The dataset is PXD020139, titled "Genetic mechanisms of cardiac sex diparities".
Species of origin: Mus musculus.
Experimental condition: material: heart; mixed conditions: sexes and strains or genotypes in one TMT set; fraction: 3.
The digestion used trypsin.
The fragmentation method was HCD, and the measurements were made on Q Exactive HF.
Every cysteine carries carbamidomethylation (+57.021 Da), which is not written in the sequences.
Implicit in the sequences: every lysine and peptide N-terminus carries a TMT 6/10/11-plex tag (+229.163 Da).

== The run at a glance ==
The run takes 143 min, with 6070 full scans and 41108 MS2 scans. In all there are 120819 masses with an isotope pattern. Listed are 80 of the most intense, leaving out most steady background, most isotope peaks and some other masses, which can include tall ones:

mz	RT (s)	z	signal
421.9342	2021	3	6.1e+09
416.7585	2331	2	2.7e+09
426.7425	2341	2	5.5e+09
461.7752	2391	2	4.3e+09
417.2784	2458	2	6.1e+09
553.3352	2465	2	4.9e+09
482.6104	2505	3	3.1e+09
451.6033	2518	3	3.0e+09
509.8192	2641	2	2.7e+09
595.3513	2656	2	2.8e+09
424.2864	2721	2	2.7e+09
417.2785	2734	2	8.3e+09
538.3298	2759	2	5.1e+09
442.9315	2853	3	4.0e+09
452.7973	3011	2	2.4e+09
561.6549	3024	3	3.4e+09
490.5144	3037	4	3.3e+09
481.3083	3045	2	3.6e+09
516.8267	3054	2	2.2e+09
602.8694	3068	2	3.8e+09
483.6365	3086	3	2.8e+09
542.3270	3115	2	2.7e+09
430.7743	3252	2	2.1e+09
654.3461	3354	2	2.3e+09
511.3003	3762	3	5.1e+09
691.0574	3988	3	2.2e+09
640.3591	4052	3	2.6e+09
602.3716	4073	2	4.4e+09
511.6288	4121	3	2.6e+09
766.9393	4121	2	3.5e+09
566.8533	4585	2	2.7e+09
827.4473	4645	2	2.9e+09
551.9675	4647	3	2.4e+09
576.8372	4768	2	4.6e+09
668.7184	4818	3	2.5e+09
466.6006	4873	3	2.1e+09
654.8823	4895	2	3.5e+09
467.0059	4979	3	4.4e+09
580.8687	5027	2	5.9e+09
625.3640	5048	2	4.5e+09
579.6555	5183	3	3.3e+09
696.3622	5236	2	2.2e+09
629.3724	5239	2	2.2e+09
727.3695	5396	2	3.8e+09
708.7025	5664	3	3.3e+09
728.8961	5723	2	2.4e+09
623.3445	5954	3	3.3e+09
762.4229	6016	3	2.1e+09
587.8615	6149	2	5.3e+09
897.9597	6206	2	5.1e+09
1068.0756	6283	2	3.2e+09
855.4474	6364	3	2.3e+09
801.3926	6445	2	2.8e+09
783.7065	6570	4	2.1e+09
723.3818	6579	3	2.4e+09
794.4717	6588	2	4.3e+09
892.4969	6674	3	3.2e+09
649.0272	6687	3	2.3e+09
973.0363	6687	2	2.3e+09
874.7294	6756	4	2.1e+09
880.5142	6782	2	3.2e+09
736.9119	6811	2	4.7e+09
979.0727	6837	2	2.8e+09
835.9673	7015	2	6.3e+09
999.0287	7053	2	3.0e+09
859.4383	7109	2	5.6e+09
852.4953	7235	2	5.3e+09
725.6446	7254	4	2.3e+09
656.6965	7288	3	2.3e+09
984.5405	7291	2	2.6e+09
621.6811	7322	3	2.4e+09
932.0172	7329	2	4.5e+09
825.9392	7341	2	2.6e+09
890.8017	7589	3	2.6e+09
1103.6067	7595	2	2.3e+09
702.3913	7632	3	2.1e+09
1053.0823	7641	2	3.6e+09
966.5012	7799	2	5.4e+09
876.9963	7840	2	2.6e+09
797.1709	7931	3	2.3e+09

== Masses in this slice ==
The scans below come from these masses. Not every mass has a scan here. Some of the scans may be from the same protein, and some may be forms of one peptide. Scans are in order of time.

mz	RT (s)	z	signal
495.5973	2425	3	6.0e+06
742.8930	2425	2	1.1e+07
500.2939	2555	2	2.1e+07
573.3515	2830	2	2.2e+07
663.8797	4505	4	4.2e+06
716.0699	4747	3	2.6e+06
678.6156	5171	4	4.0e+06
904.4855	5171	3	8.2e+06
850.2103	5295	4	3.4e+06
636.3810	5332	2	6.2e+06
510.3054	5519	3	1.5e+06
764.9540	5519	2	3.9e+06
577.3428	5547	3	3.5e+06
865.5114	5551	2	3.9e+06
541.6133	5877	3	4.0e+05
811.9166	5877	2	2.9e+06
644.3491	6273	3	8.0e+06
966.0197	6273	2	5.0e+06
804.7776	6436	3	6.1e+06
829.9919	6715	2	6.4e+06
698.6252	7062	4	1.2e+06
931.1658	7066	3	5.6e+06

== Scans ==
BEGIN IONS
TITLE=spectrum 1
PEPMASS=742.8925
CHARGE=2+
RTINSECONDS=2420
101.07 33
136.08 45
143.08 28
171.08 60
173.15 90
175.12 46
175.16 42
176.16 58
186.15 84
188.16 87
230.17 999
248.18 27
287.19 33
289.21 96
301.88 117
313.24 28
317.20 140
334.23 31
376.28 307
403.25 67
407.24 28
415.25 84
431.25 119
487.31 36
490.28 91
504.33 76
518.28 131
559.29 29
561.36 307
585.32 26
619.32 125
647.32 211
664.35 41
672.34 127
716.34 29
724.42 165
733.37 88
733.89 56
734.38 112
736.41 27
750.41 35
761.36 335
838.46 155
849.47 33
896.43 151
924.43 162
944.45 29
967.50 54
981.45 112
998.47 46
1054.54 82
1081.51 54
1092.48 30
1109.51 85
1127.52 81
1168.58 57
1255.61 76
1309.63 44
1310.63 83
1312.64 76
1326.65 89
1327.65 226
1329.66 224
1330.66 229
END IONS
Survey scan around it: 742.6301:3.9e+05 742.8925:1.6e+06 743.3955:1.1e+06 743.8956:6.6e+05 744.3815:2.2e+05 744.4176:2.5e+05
Peak annotations: 376.28 [y1 +K] | 504.33 [y2 +Q] | 561.36 [y3 +G] | 724.42 [y4 +Y] | 838.46 [y5 +N] | 967.50 [y6 +E] | 1054.54 [y7 +S] | 1168.58 [y8 +N] | 317.20 [b1 +S] | 431.25 [b2 +N] | 518.28 [b3 +S] | 647.32 [b4 +E] | 761.36 [b5 +N] | 924.43 [b6 +Y] | 981.45 [b7 +G] | 1109.51 [b8 +Q] | 487.31 [y2-NH3] | 1092.48 [b8-NH3] | 289.21 [a1] | 403.25 [a2] | 490.28 [a3] | 619.32 [a4] | 733.37 [a5] | 896.43 [a6] | 1081.51 [a8] | 733.89 [p-H2O²⁺] | 734.38 [p-NH3²⁺] | 101.07 [immonium Q] | 136.08 [immonium Y] | 230.17 [intact tag]
Candidate: SNSENYGQK (firm)
Source protein: Cardiomyopathy-associated protein 5 (Cmya5, Q70KF4)

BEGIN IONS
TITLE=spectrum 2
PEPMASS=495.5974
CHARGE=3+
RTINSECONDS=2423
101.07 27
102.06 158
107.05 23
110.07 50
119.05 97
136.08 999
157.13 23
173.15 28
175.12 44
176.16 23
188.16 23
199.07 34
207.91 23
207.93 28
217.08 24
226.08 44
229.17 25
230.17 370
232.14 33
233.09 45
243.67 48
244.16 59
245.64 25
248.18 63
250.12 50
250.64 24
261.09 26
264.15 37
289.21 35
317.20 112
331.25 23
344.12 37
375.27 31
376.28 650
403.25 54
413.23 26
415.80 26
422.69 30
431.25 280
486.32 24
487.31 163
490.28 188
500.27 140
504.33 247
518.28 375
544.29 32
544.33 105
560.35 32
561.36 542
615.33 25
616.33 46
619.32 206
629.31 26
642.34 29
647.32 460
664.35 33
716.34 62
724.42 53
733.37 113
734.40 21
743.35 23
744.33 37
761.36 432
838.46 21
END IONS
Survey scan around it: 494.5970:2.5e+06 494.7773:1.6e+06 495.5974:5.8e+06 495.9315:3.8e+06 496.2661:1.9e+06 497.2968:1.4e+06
Same neutral mass as scan 1, at another charge and at about the same time. Recurring here: that scan's b3, b4, b5, y1, y2, y3, y4 and y5.
Peak annotations: 376.28 [y1 +K] | 504.33 [y2 +Q] | 561.36 [y3 +G] | 724.42 [y4 +Y] | 838.46 [y5 +N] | 317.20 [b1 +S] | 431.25 [b2 +N] | 518.28 [b3 +S] | 647.32 [b4 +E] | 761.36 [b5 +N] | 486.32 [y2-H2O] | 487.31 [y2-NH3] | 244.16 [y2-NH3²⁺] | 544.33 [y3-NH3] | 413.23 [b2-H2O] | 500.27 [b3-H2O] | 629.31 [b4-H2O] | 743.35 [b5-H2O] | 744.33 [b5-NH3] | 289.21 [a1] | 403.25 [a2] | 490.28 [a3] | 619.32 [a4] | 733.37 [a5] | 199.07 [internal SE-H2O] | 217.08 [internal SE] | 101.07 [immonium Q] | 102.06 [immonium E] | 136.08 [immonium Y] | 230.17 [intact tag]
Candidate: SNSENYGQK (firm)
Source protein: Cardiomyopathy-associated protein 5 (Cmya5, Q70KF4)

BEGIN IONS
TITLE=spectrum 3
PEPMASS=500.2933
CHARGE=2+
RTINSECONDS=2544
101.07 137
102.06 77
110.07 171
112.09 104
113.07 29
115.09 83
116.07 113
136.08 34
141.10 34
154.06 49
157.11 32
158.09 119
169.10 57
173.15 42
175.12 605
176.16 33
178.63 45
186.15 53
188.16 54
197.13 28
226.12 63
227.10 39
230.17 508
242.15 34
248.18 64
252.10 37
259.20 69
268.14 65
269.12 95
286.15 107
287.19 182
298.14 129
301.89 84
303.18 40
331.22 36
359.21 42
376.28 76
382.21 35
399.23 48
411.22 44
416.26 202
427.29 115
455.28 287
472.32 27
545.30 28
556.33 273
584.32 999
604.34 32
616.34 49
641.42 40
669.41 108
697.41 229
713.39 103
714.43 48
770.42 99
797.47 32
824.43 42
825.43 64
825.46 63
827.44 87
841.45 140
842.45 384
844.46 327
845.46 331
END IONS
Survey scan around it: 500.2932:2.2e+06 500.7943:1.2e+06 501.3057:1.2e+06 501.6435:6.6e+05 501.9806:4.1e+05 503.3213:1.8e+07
Peak annotations: 175.12 [y1 +R] | 303.18 [y2 +Q] | 416.26 [y3 +L] | 545.30 [y4 +E] | 616.34 [y5 +A] | 713.39 [y6 +P] | 287.19 [b1 +G] | 455.28 [b3 +PA] | 584.32 [b4 +E] | 697.41 [b5 +L] | 825.46 [b6 +Q] | 157.11 [y1-H2O] | 158.09 [y1-NH3] | 286.15 [y2-NH3] | 399.23 [y3-NH3] | 259.20 [a1] | 427.29 [a3] | 556.33 [a4] | 669.41 [a5] | 797.47 [a6] | 141.10 [internal PA-CO] | 169.10 [internal PA] | 242.15 [internal LQ] | 298.14 [internal PAE] | 411.22 [internal PAEL] | 101.07 [immonium Q] | 102.06 [immonium E] | 112.09 [immonium R-NH3] | 230.17 [intact tag]
Candidate: GPAELQR (firm)
Source protein: Cardiomyopathy-associated protein 5 (Cmya5, Q70KF4)

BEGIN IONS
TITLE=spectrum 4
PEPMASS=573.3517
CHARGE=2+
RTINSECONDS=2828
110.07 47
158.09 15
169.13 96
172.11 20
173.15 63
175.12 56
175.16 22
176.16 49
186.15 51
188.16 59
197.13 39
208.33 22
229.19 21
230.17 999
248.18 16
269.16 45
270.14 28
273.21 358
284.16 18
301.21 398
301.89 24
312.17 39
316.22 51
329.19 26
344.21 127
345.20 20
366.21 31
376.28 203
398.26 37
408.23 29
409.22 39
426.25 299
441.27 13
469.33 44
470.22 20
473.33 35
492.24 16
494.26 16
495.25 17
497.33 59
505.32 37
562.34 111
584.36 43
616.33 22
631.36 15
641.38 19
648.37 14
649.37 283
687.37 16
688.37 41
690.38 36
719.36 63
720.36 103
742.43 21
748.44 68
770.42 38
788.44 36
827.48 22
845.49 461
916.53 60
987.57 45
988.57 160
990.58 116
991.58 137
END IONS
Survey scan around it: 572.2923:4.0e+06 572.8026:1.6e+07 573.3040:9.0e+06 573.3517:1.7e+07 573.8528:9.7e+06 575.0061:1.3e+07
Peak annotations: 376.28 [y1 +K] | 505.32 [y2 +E] | 562.34 [y3 +G] | 649.37 [y4 +S] | 748.44 [y5 +V] | 845.49 [y6 +P] | 301.21 [b1 +A] | 398.26 [b2 +P] | 497.33 [b3 +V] | 584.36 [b4 +S] | 641.38 [b5 +G] | 770.42 [b6 +E] | 631.36 [y4-H2O] | 366.21 [y5-NH3²⁺] | 827.48 [y6-H2O] | 273.21 [a1] | 469.33 [a3] | 742.43 [a6] | 169.13 [internal PV-CO] | 197.13 [internal PV] | 284.16 [internal PVS] | 470.22 [internal PVSGE] | 230.17 [intact tag]
Candidate: APVSGEK (firm)
Source protein: Cardiomyopathy-associated protein 5 (Cmya5, Q70KF4)

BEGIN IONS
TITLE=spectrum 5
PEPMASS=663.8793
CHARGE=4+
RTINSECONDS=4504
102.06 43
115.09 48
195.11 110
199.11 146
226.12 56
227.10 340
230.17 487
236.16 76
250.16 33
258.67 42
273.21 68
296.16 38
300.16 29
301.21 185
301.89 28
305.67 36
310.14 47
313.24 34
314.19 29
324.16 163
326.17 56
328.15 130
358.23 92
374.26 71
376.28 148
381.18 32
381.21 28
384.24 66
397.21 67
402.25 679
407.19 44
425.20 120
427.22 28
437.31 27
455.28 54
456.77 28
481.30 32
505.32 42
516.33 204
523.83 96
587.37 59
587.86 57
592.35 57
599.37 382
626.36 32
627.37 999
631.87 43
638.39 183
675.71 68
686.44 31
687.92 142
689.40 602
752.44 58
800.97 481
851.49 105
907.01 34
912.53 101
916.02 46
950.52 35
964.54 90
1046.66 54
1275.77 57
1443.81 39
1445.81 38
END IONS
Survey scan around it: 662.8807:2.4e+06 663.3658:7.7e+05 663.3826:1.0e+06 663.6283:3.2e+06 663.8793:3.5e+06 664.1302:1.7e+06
Peak annotations: 376.28 [y1 +K] | 505.32 [y2 +E] | 592.35 [y3 +S] | 689.40 [y4 +P] | 1046.66 [y5 +K] | 523.83 [y5²⁺] | 587.86 [y6²⁺ +Q] | 1275.77 [y7 +T] | 638.39 [y7²⁺] | 687.92 [y8²⁺ +V] | 752.44 [y9²⁺ +E] | 800.97 [y10²⁺ +P] | 851.49 [y11²⁺ +T] | 916.02 [y12²⁺ +E] | 964.54 [y13²⁺ +P] | 675.71 [y14³⁺ +P] | 301.21 [b1 +A] | 402.25 [b2 +T] | 627.37 [b4 +PQ] | 950.52 [b7 +PPE] | 907.01 [y12-H2O²⁺] | 384.24 [b2-H2O] | 481.30 [b3-H2O] | 273.21 [a1] | 374.26 [a2] | 599.37 [a4] | 195.11 [internal PP] | 199.11 [internal TP] | 226.12 [internal PQ] | 227.10 [internal PE] | 310.14 [internal PET-H2O] | 324.16 [internal PPE] | 326.17 [internal PEV] | 328.15 [internal PET] | 425.20 [internal PPET] | 427.22 [internal TPEV] | 587.37 [internal TQK] | 686.44 [internal VTQK] | 912.53 [internal PEVTQK] | 102.06 [immonium E] | 230.17 [intact tag]
Candidate: ATPQPPETPEVTQKPSEK isolated at M+1 (firm)
Source protein: Cardiomyopathy-associated protein 5 (Cmya5, Q70KF4)

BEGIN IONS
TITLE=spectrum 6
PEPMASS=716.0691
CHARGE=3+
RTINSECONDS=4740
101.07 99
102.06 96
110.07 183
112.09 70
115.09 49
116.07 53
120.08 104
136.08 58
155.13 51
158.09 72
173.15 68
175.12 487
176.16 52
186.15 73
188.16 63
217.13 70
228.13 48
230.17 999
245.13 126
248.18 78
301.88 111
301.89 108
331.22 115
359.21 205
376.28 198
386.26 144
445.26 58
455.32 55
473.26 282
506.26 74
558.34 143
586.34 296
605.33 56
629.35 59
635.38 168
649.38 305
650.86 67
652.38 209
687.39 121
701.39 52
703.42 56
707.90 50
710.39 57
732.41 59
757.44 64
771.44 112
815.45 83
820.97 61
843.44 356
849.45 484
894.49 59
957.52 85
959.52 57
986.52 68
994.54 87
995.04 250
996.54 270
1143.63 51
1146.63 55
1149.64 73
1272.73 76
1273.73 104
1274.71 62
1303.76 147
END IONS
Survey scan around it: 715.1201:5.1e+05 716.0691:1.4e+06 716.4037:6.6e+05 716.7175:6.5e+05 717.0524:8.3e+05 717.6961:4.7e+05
Peak annotations: 175.12 [y1 +R] | 506.26 [y4 +TTE] | 605.33 [y5 +V] | 849.45 [y7 +PF] | 1303.76 [y9 +PK] | 652.38 [y9²⁺] | 894.49 [y13²⁺] | 359.21 [b1 +E] | 473.26 [b2 +N] | 586.34 [b3 +L] | 843.44 [b5 +EQ] | 649.38 [b7²⁺ +PK] | 771.44 [b9²⁺ +PF] | 820.97 [b10²⁺ +V] | 158.09 [y1-NH3] | 707.90 [y10-NH3²⁺] | 331.22 [a1] | 445.26 [a2] | 558.34 [a3] | 815.45 [a5] | 710.39 [p-NH3³⁺] | 217.13 [internal PF-CO] | 228.13 [internal NL] | 245.13 [internal PF] | 455.32 [internal PK] | 101.07 [immonium Q] | 102.06 [immonium E] | 112.09 [immonium R-NH3] | 120.08 [immonium F] | 230.17 [intact tag]
Candidate: ENLEQPKPFVTTER (firm)
Source protein: Cardiomyopathy-associated protein 5 (Cmya5, Q70KF4)

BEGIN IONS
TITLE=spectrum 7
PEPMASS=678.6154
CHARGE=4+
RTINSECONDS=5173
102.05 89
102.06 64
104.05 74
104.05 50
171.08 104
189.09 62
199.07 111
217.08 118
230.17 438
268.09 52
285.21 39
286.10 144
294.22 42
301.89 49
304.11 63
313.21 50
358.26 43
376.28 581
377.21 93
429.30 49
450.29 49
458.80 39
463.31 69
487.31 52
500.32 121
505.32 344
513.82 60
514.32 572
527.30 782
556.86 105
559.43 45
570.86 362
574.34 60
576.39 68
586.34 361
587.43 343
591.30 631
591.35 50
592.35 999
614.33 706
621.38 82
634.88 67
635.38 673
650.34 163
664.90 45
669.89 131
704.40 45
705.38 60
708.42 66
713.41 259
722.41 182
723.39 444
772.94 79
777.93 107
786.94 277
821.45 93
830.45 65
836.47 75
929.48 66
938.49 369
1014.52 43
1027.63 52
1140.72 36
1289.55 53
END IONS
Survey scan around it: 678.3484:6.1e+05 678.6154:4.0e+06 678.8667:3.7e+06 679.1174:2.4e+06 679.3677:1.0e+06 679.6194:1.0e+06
Peak annotations: 376.28 [y1 +K] | 505.32 [y2 +E] | 592.35 [y3 +S] | 723.39 [y4 +M] | 836.47 [y5 +L] | 587.43 [b1 +K] | 294.22 [b1²⁺] | 450.29 [b5²⁺] | 1027.63 [b6 +Q] | 514.32 [b6²⁺] | 1140.72 [b7 +L] | 570.86 [b7²⁺] | 635.38 [b8²⁺ +E] | 722.41 [b10²⁺ +SS] | 786.94 [b11²⁺ +E] | 830.45 [b12²⁺ +S] | 938.49 [b14²⁺ +TD] | 358.26 [y1-H2O] | 487.31 [y2-H2O] | 574.34 [y3-H2O] | 705.38 [y4-H2O] | 669.89 [b9-H2O²⁺] | 713.41 [b10-H2O²⁺] | 777.93 [b11-H2O²⁺] | 821.45 [b12-H2O²⁺] | 929.48 [b14-H2O²⁺] | 559.43 [a1] | 171.08 [internal ST-H2O] | 189.09 [internal ST] | 199.07 [internal ES-H2O] | 217.08 [internal ES] | 286.10 [internal ESS-H2O] | 304.11 [internal ESS] | 102.05 [immonium E] | 104.05 [immonium M] | 230.17 [intact tag]
Candidate: KPGTGQLESSESTDLMSEK (firm)
Source protein: Cardiomyopathy-associated protein 5 (Cmya5, Q70KF4)

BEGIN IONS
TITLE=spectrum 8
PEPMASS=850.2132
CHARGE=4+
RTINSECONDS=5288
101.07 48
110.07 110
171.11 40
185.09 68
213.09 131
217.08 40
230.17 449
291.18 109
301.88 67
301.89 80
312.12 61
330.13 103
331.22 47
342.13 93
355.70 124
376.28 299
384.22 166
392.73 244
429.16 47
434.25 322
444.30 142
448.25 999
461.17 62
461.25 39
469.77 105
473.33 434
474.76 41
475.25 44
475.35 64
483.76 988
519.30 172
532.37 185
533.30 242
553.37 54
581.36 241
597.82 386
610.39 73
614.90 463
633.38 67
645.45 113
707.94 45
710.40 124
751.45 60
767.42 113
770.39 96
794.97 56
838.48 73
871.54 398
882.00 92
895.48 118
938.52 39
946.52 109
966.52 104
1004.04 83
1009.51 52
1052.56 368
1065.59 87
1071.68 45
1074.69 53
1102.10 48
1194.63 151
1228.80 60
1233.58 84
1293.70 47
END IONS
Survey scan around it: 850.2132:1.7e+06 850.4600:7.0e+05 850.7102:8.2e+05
Peak annotations: 376.28 [y1 +K] | 475.35 [y2 +V] | 532.37 [y3 +G] | 645.45 [y4 +L] | 871.54 [y6 +PE] | 1228.80 [y7 +K] | 614.90 [y7²⁺] | 707.94 [y9²⁺ +AD] | 751.45 [y10²⁺ +S] | 794.97 [y11²⁺ +S] | 838.48 [y12²⁺ +S] | 882.00 [y13²⁺ +S] | 946.52 [y14²⁺ +E] | 1004.04 [y15²⁺ +D] | 1052.56 [y16²⁺ +P] | 1102.10 [y17²⁺ +V] | 331.22 [b1 +T] | 444.30 [b2 +L] | 581.36 [b3 +H] | 291.18 [b3²⁺] | 710.40 [b4 +E] | 355.70 [b4²⁺] | 767.42 [b5 +G] | 384.22 [b5²⁺] | 895.48 [b6 +Q] | 448.25 [b6²⁺] | 966.52 [b7 +A] | 483.76 [b7²⁺] | 1065.59 [b8 +V] | 533.30 [b8²⁺] | 1194.63 [b9 +E] | 597.82 [b9²⁺] | 1293.70 [b10 +V] | 474.76 [b7-H2O²⁺] | 475.25 [b7-NH3²⁺] | 553.37 [a3] | 938.52 [a7] | 171.11 [internal AV] | 185.09 [internal PD-CO] | 213.09 [internal PD] | 217.08 [internal ES] | 342.13 [internal PDE] | 429.16 [internal PDES] | 101.07 [immonium Q] | 110.07 [immonium H] | 230.17 [intact tag]
Candidate: TLHEGQAVEVPDESSSSADKPELGVK isolated at M+1 (firm)
Source protein: Cardiomyopathy-associated protein 5 (Cmya5, Q70KF4)

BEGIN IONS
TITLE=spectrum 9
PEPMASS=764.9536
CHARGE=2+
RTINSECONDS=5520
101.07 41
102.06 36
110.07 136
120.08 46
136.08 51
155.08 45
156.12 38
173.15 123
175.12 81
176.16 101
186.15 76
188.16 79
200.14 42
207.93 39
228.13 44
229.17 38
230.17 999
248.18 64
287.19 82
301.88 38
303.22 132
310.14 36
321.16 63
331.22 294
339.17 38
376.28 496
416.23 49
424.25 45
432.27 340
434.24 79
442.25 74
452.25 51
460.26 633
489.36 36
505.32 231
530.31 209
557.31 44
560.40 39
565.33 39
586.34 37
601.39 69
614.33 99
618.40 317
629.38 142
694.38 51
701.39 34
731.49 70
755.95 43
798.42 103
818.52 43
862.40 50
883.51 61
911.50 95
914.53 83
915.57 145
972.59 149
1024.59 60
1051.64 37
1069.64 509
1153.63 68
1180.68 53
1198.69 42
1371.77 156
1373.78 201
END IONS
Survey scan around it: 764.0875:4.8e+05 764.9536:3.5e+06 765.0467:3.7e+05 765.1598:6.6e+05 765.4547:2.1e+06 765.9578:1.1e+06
Peak annotations: 376.28 [y1 +K] | 505.32 [y2 +E] | 618.40 [y3 +L] | 731.49 [y4 +I] | 818.52 [y5 +S] | 915.57 [y6 +P] | 972.59 [y7 +G] | 1069.64 [y8 +P] | 1198.69 [y9 +E] | 331.22 [b1 +T] | 460.26 [b2 +E] | 557.31 [b3 +P] | 614.33 [b4 +G] | 798.42 [b6 +PS] | 911.50 [b7 +I] | 1024.59 [b8 +L] | 1153.63 [b9 +E] | 1051.64 [y8-H2O] | 1180.68 [y9-H2O] | 442.25 [b2-H2O] | 303.22 [a1] | 432.27 [a2] | 586.34 [a4] | 883.51 [a7] | 755.95 [p-H2O²⁺] | 155.08 [internal PG] | 339.17 [internal PGPS] | 452.25 [internal PGPSI] | 565.33 [internal PGPSIL] | 102.06 [immonium E] | 230.17 [intact tag]
Candidate: TEPGPSILEK (firm)
Source protein: Cardiomyopathy-associated protein 5 (Cmya5, Q70KF4)

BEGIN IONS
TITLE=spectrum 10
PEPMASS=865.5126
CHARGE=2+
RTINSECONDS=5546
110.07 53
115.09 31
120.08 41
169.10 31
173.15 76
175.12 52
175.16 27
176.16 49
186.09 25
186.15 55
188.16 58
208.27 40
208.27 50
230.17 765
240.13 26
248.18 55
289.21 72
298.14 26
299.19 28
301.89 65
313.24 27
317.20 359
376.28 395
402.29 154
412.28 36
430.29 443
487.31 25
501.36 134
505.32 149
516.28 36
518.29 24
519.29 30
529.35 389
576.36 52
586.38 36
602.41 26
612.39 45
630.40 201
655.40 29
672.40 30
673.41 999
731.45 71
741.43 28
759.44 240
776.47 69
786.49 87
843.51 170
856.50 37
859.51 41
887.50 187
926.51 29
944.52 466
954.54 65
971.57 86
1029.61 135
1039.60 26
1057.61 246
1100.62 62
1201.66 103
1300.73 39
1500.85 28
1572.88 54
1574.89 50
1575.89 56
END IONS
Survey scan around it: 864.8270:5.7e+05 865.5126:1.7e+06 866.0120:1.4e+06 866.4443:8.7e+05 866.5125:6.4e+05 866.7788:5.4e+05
Peak annotations: 376.28 [y1 +K] | 505.32 [y2 +E] | 576.36 [y3 +A] | 673.41 [y4 +P] | 786.49 [y5 +L] | 843.51 [y6 +G] | 971.57 [y7 +Q] | 1100.62 [y8 +E] | 1201.66 [y9 +T] | 1300.73 [y10 +V] | 317.20 [b1 +S] | 430.29 [b2 +L] | 529.35 [b3 +V] | 630.40 [b4 +T] | 759.44 [b5 +E] | 887.50 [b6 +Q] | 944.52 [b7 +G] | 1057.61 [b8 +L] | 487.31 [y2-H2O] | 655.40 [y4-H2O] | 954.54 [y7-NH3] | 412.28 [b2-H2O] | 612.39 [b4-H2O] | 741.43 [b5-H2O] | 926.51 [b7-H2O] | 1039.60 [b8-H2O] | 289.21 [a1] | 402.29 [a2] | 501.36 [a3] | 602.41 [a4] | 731.45 [a5] | 859.51 [a6] | 1029.61 [a8] | 856.50 [p-H2O²⁺] | 169.10 [internal PA] | 186.09 [internal QG] | 298.14 [internal PAE] | 230.17 [intact tag]
Candidate: SLVTEQGLPAEK (firm)
Source protein: Cardiomyopathy-associated protein 5 (Cmya5, Q70KF4)

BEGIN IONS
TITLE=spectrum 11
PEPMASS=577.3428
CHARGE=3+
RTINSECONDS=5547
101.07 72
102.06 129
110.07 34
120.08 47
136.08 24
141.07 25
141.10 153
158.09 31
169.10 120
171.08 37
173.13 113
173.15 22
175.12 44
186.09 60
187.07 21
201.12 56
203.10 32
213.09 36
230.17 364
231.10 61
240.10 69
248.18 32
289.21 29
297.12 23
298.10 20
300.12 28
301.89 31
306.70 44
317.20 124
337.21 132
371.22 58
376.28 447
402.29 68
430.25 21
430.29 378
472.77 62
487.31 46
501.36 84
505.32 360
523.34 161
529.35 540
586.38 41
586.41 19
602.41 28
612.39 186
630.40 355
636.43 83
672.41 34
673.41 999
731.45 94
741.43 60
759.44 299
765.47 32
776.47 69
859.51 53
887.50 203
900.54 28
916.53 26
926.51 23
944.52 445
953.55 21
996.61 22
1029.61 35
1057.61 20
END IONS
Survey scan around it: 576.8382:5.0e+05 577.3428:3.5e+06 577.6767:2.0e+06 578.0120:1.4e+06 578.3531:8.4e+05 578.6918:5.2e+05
Same neutral mass as scan 10, at another charge and at about the same time. Recurring here: that scan's b4, b5, b6, b7, b8, y1, y2 and y4.
Peak annotations: 376.28 [y1 +K] | 505.32 [y2 +E] | 673.41 [y4 +PA] | 337.21 [y4²⁺] | 317.20 [b1 +S] | 430.29 [b2 +L] | 529.35 [b3 +V] | 630.40 [b4 +T] | 759.44 [b5 +E] | 887.50 [b6 +Q] | 944.52 [b7 +G] | 1057.61 [b8 +L] | 487.31 [y2-H2O] | 612.39 [b4-H2O] | 741.43 [b5-H2O] | 926.51 [b7-H2O] | 289.21 [a1] | 402.29 [a2] | 501.36 [a3] | 602.41 [a4] | 731.45 [a5] | 859.51 [a6] | 916.53 [a7] | 1029.61 [a8] | 141.10 [internal PA-CO] | 158.09 [internal QG-CO] | 169.10 [internal PA] | 173.13 [internal VT-CO] | 186.09 [internal QG] | 201.12 [internal VT] | 203.10 [internal TE-CO] | 213.09 [internal TE-H2O] | 231.10 [internal TE] | 101.07 [immonium Q] | 102.06 [immonium E] | 230.17 [intact tag]
Candidate: SLVTEQGLPAEK (firm)
Source protein: Cardiomyopathy-associated protein 5 (Cmya5, Q70KF4)

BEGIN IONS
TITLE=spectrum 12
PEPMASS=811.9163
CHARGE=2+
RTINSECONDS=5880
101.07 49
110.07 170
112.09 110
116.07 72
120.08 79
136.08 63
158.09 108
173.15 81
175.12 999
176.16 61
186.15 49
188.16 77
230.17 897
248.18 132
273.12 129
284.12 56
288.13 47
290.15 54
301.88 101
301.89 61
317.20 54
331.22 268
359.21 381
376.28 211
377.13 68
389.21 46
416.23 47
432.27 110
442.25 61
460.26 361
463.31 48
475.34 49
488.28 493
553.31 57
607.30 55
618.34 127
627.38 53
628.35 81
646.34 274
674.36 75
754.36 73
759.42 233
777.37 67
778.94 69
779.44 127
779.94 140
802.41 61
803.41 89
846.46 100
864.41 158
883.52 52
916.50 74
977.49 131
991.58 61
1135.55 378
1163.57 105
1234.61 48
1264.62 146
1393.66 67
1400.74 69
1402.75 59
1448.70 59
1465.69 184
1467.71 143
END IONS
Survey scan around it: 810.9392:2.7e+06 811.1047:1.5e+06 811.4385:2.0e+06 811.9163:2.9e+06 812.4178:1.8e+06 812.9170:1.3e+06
Peak annotations: 175.12 [y1 +R] | 290.15 [y2 +D] | 389.21 [y3 +V] | 488.28 [y4 +V] | 777.37 [y7 +SSD] | 864.41 [y8 +S] | 977.49 [y9 +L] | 1163.57 [y10 +W] | 1264.62 [y11 +T] | 359.21 [b1 +E] | 460.26 [b2 +T] | 646.34 [b3 +W] | 759.42 [b4 +L] | 846.46 [b5 +S] | 1135.55 [b8 +SSD] | 1234.61 [b9 +V] | 1448.70 [b11 +VD] | 158.09 [y1-NH3] | 273.12 [y2-NH3] | 442.25 [b2-H2O] | 331.22 [a1] | 432.27 [a2] | 618.34 [a3] | 288.13 [internal TW] | 377.13 [internal SSSD] | 112.09 [immonium R-NH3] | 230.17 [intact tag]
Candidate: ETWLSSSDVVDR (firm)
Source protein: Cardiomyopathy-associated protein 5 (Cmya5, Q70KF4)

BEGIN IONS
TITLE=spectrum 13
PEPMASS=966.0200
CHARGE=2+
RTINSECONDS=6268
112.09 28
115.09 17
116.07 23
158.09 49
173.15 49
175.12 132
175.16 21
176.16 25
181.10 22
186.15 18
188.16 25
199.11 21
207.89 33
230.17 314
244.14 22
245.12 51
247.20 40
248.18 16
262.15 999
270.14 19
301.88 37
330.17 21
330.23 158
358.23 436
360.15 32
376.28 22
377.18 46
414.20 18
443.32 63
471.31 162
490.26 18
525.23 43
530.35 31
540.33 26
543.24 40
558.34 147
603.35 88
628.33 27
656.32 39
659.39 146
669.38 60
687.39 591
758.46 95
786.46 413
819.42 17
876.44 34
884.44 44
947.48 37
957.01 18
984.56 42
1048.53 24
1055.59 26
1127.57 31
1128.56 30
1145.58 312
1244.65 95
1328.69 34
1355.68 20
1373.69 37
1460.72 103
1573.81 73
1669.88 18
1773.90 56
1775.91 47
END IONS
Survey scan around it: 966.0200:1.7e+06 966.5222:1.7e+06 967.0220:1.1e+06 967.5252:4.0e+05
Peak annotations: 175.12 [y1 +R] | 262.15 [y2 +S] | 377.18 [y3 +D] | 490.26 [y4 +I] | 603.35 [y5 +L] | 819.42 [y7 +SE] | 876.44 [y8 +G] | 947.48 [y9 +A] | 1048.53 [y10 +T] | 1145.58 [y11 +P] | 1244.65 [y12 +V] | 1373.69 [y13 +E] | 1460.72 [y14 +S] | 1573.81 [y15 +L] | 358.23 [b1 +Q] | 471.31 [b2 +L] | 558.34 [b3 +S] | 687.39 [b4 +E] | 786.46 [b5 +V] | 984.56 [b7 +PT] | 1055.59 [b8 +A] | 1328.69 [b11 +GSE] | 1669.88 [b14 +LID] | 158.09 [y1-NH3] | 244.14 [y2-H2O] | 245.12 [y2-NH3] | 360.15 [y3-NH3] | 1127.57 [y11-H2O] | 1128.56 [y11-NH3] | 1355.68 [y13-H2O] | 540.33 [b3-H2O] | 669.38 [b4-H2O] | 330.23 [a1] | 443.32 [a2] | 530.35 [a3] | 659.39 [a4] | 758.46 [a5] | 957.01 [p-H2O²⁺] | 181.10 [internal PT-H2O] | 199.11 [internal PT] | 270.14 [internal PTA] | 330.17 [internal LSE] | 414.20 [internal PTAGS] | 543.24 [internal PTAGSE] | 112.09 [immonium R-NH3] | 230.17 [intact tag]
Candidate: QLSEVPTAGSELIDSR (firm)
Source protein: Cardiomyopathy-associated protein 5 (Cmya5, Q70KF4)

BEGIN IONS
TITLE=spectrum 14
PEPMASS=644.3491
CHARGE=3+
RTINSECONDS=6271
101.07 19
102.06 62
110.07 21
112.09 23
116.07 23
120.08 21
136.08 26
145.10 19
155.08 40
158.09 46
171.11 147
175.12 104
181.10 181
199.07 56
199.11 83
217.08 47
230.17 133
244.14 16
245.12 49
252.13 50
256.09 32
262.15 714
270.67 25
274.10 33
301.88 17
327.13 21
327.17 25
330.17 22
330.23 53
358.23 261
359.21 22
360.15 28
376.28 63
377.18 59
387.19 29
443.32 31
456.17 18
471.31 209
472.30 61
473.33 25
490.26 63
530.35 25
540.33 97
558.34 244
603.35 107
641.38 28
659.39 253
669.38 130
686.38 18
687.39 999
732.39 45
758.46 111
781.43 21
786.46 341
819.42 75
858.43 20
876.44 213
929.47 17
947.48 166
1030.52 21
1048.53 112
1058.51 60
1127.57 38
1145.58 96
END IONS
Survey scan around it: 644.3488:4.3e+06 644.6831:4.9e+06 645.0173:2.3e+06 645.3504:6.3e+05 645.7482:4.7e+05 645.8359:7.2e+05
The same neutral mass as scan 13, in a different charge state and at about the same time. Shared peaks include that scan's y3, y4, y5, y7, y8, y9, y10 and y11.
Peak annotations: 175.12 [y1 +R] | 262.15 [y2 +S] | 377.18 [y3 +D] | 490.26 [y4 +I] | 603.35 [y5 +L] | 732.39 [y6 +E] | 819.42 [y7 +S] | 876.44 [y8 +G] | 947.48 [y9 +A] | 1048.53 [y10 +T] | 1145.58 [y11 +P] | 358.23 [b1 +Q] | 471.31 [b2 +L] | 558.34 [b3 +S] | 687.39 [b4 +E] | 786.46 [b5 +V] | 158.09 [y1-NH3] | 244.14 [y2-H2O] | 245.12 [y2-NH3] | 360.15 [y3-NH3] | 858.43 [y8-H2O] | 929.47 [y9-H2O] | 1030.52 [y10-H2O] | 1127.57 [y11-H2O] | 540.33 [b3-H2O] | 669.38 [b4-H2O] | 330.23 [a1] | 443.32 [a2] | 530.35 [a3] | 659.39 [a4] | 758.46 [a5] | 171.11 [internal PT-CO] | 181.10 [internal PT-H2O] | 199.07 [internal SE-H2O] | 199.11 [internal PT] | 217.08 [internal SE] | 256.09 [internal GSE-H2O] | 274.10 [internal GSE] | 327.17 [internal PTAG] | 330.17 [internal LSE] | 387.19 [internal GSEL] | 101.07 [immonium Q] | 102.06 [immonium E] | 112.09 [immonium R-NH3] | 230.17 [intact tag]
Candidate: QLSEVPTAGSELIDSR (firm)
Source protein: Cardiomyopathy-associated protein 5 (Cmya5, Q70KF4)

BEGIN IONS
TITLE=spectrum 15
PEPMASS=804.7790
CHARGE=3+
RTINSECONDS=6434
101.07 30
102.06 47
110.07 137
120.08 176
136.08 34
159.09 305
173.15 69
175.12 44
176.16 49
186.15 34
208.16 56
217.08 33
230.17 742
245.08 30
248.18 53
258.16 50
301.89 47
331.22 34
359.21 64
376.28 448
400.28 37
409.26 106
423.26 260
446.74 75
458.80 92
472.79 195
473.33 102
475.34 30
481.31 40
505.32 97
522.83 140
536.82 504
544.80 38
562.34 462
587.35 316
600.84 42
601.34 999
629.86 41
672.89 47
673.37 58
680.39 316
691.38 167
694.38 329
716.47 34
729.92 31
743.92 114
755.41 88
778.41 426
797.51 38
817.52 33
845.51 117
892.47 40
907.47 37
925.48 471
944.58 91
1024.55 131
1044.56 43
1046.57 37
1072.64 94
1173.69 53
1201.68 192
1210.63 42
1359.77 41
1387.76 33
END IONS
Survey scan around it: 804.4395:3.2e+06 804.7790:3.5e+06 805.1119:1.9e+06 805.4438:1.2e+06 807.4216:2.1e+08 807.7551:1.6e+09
Peak annotations: 376.28 [y1 +K] | 505.32 [y2 +E] | 562.34 [y3 +G] | 691.38 [y4 +E] | 778.41 [y5 +S] | 925.48 [y6 +F] | 1024.55 [y7 +V] | 1210.63 [y8 +W] | 359.21 [b1 +E] | 716.47 [b2 +K] | 845.51 [b3 +E] | 423.26 [b3²⁺] | 944.58 [b4 +V] | 472.79 [b4²⁺] | 1072.64 [b5 +Q] | 536.82 [b5²⁺] | 1201.68 [b6 +E] | 601.34 [b6²⁺] | 1387.76 [b7 +W] | 694.38 [b7²⁺] | 743.92 [b8²⁺ +V] | 673.37 [y4-H2O] | 907.47 [y6-H2O] | 331.22 [a1] | 817.52 [a3] | 1173.69 [a6] | 1359.77 [a7] | 217.08 [internal SE] | 101.07 [immonium Q] | 102.06 [immonium E] | 120.08 [immonium F] | 159.09 [immonium W] | 230.17 [intact tag]
Candidate: EKEVQEWVFSEGEK isolated at M+1 (firm)
Source protein: Cardiomyopathy-associated protein 5 (Cmya5, Q70KF4)

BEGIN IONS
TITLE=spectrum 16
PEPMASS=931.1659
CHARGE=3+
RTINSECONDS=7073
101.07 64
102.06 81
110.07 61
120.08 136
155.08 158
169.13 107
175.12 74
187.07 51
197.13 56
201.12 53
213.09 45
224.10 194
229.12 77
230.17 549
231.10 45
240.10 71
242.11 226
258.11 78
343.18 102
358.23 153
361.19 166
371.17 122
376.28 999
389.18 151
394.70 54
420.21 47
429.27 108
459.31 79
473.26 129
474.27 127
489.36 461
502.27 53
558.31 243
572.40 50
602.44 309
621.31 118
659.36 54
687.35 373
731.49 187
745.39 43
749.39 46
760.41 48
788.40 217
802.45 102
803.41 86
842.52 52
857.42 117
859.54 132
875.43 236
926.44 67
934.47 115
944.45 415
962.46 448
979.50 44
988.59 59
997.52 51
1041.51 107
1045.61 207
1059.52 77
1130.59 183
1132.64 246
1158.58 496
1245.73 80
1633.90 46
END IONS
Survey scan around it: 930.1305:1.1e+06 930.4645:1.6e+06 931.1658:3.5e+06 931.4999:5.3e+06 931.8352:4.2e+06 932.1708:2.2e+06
Peak annotations: 376.28 [y1 +K] | 489.36 [y2 +I] | 602.44 [y3 +L] | 731.49 [y4 +E] | 859.54 [y5 +Q] | 988.59 [y6 +E] | 1045.61 [y7 +G] | 1132.64 [y8 +S] | 1245.73 [y9 +L] | 1633.90 [y13] | 745.39 [y19³⁺] | 358.23 [b1 +Q] | 429.27 [b2 +A] | 558.31 [b3 +E] | 687.35 [b4 +E] | 788.40 [b5 +T] | 875.43 [b6 +S] | 962.46 [b7 +S] | 1059.52 [b8 +P] | 1158.58 [b9 +V] | 842.52 [y5-NH3] | 857.42 [b6-H2O] | 944.45 [b7-H2O] | 1041.51 [b8-H2O] | 659.36 [a4] | 760.41 [a5] | 934.47 [a7] | 1130.59 [a9] | 155.08 [internal PG] | 169.13 [internal PV-CO] | 187.07 [internal GE] | 197.13 [internal PV] | 201.12 [internal LS] | 213.09 [internal ET-H2O] | 224.10 [internal PGS-H2O] | 231.10 [internal ET] | 240.10 [internal EQ-H2O] | 242.11 [internal PGS] | 258.11 [internal EQ] | 389.18 [internal PGSF] | 502.27 [internal PGSFL] | 101.07 [immonium Q] | 102.06 [immonium E] | 120.08 [immonium F] | 230.17 [intact tag]
Candidate: QAEETSSPVPGSFLSGEQELIK (firm)
Source protein: Cardiomyopathy-associated protein 5 (Cmya5, Q70KF4)

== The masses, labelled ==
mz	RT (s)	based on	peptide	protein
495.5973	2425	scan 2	SNSENYGQK	Cmya5
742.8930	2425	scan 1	SNSENYGQK	Cmya5
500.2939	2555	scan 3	GPAELQR	Cmya5
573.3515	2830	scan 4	APVSGEK	Cmya5
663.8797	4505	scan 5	ATPQPPETPEVTQKPSEK isolated at M+1	Cmya5
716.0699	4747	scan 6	ENLEQPKPFVTTER	Cmya5
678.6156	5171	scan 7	KPGTGQLESSESTDLMSEK	Cmya5
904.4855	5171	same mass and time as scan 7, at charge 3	KPGTGQLESSESTDLMSEK	Cmya5
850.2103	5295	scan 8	TLHEGQAVEVPDESSSSADKPELGVK isolated at M+1	Cmya5
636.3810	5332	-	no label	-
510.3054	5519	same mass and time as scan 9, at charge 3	TEPGPSILEK	Cmya5
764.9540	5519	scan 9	TEPGPSILEK	Cmya5
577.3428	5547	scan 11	SLVTEQGLPAEK	Cmya5
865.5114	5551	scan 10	SLVTEQGLPAEK	Cmya5
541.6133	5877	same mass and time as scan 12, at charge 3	ETWLSSSDVVDR	Cmya5
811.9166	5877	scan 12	ETWLSSSDVVDR	Cmya5
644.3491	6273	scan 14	QLSEVPTAGSELIDSR	Cmya5
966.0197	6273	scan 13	QLSEVPTAGSELIDSR	Cmya5
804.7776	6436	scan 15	EKEVQEWVFSEGEK isolated at M+1	Cmya5
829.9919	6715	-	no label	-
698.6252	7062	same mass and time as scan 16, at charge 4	QAEETSSPVPGSFLSGEQELIK	Cmya5
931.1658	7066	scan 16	QAEETSSPVPGSFLSGEQELIK	Cmya5

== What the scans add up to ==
- Scans 1, 2, 3, 4, 5, 6, 7, 8, 9, 10, 11, 12, 13, 14, 15 and 16: 13 peptides of Cardiomyopathy-associated protein 5 (Cmya5, Q70KF4). These scans cover residues 1654-1675, 1685-1700, 1716-1732, 1768-1793, 1800-1813, 1849-1867, 1889-1895, 1938-1967, 2077-2085, 2164-2175 and 2321-2334 of its 3739 residues.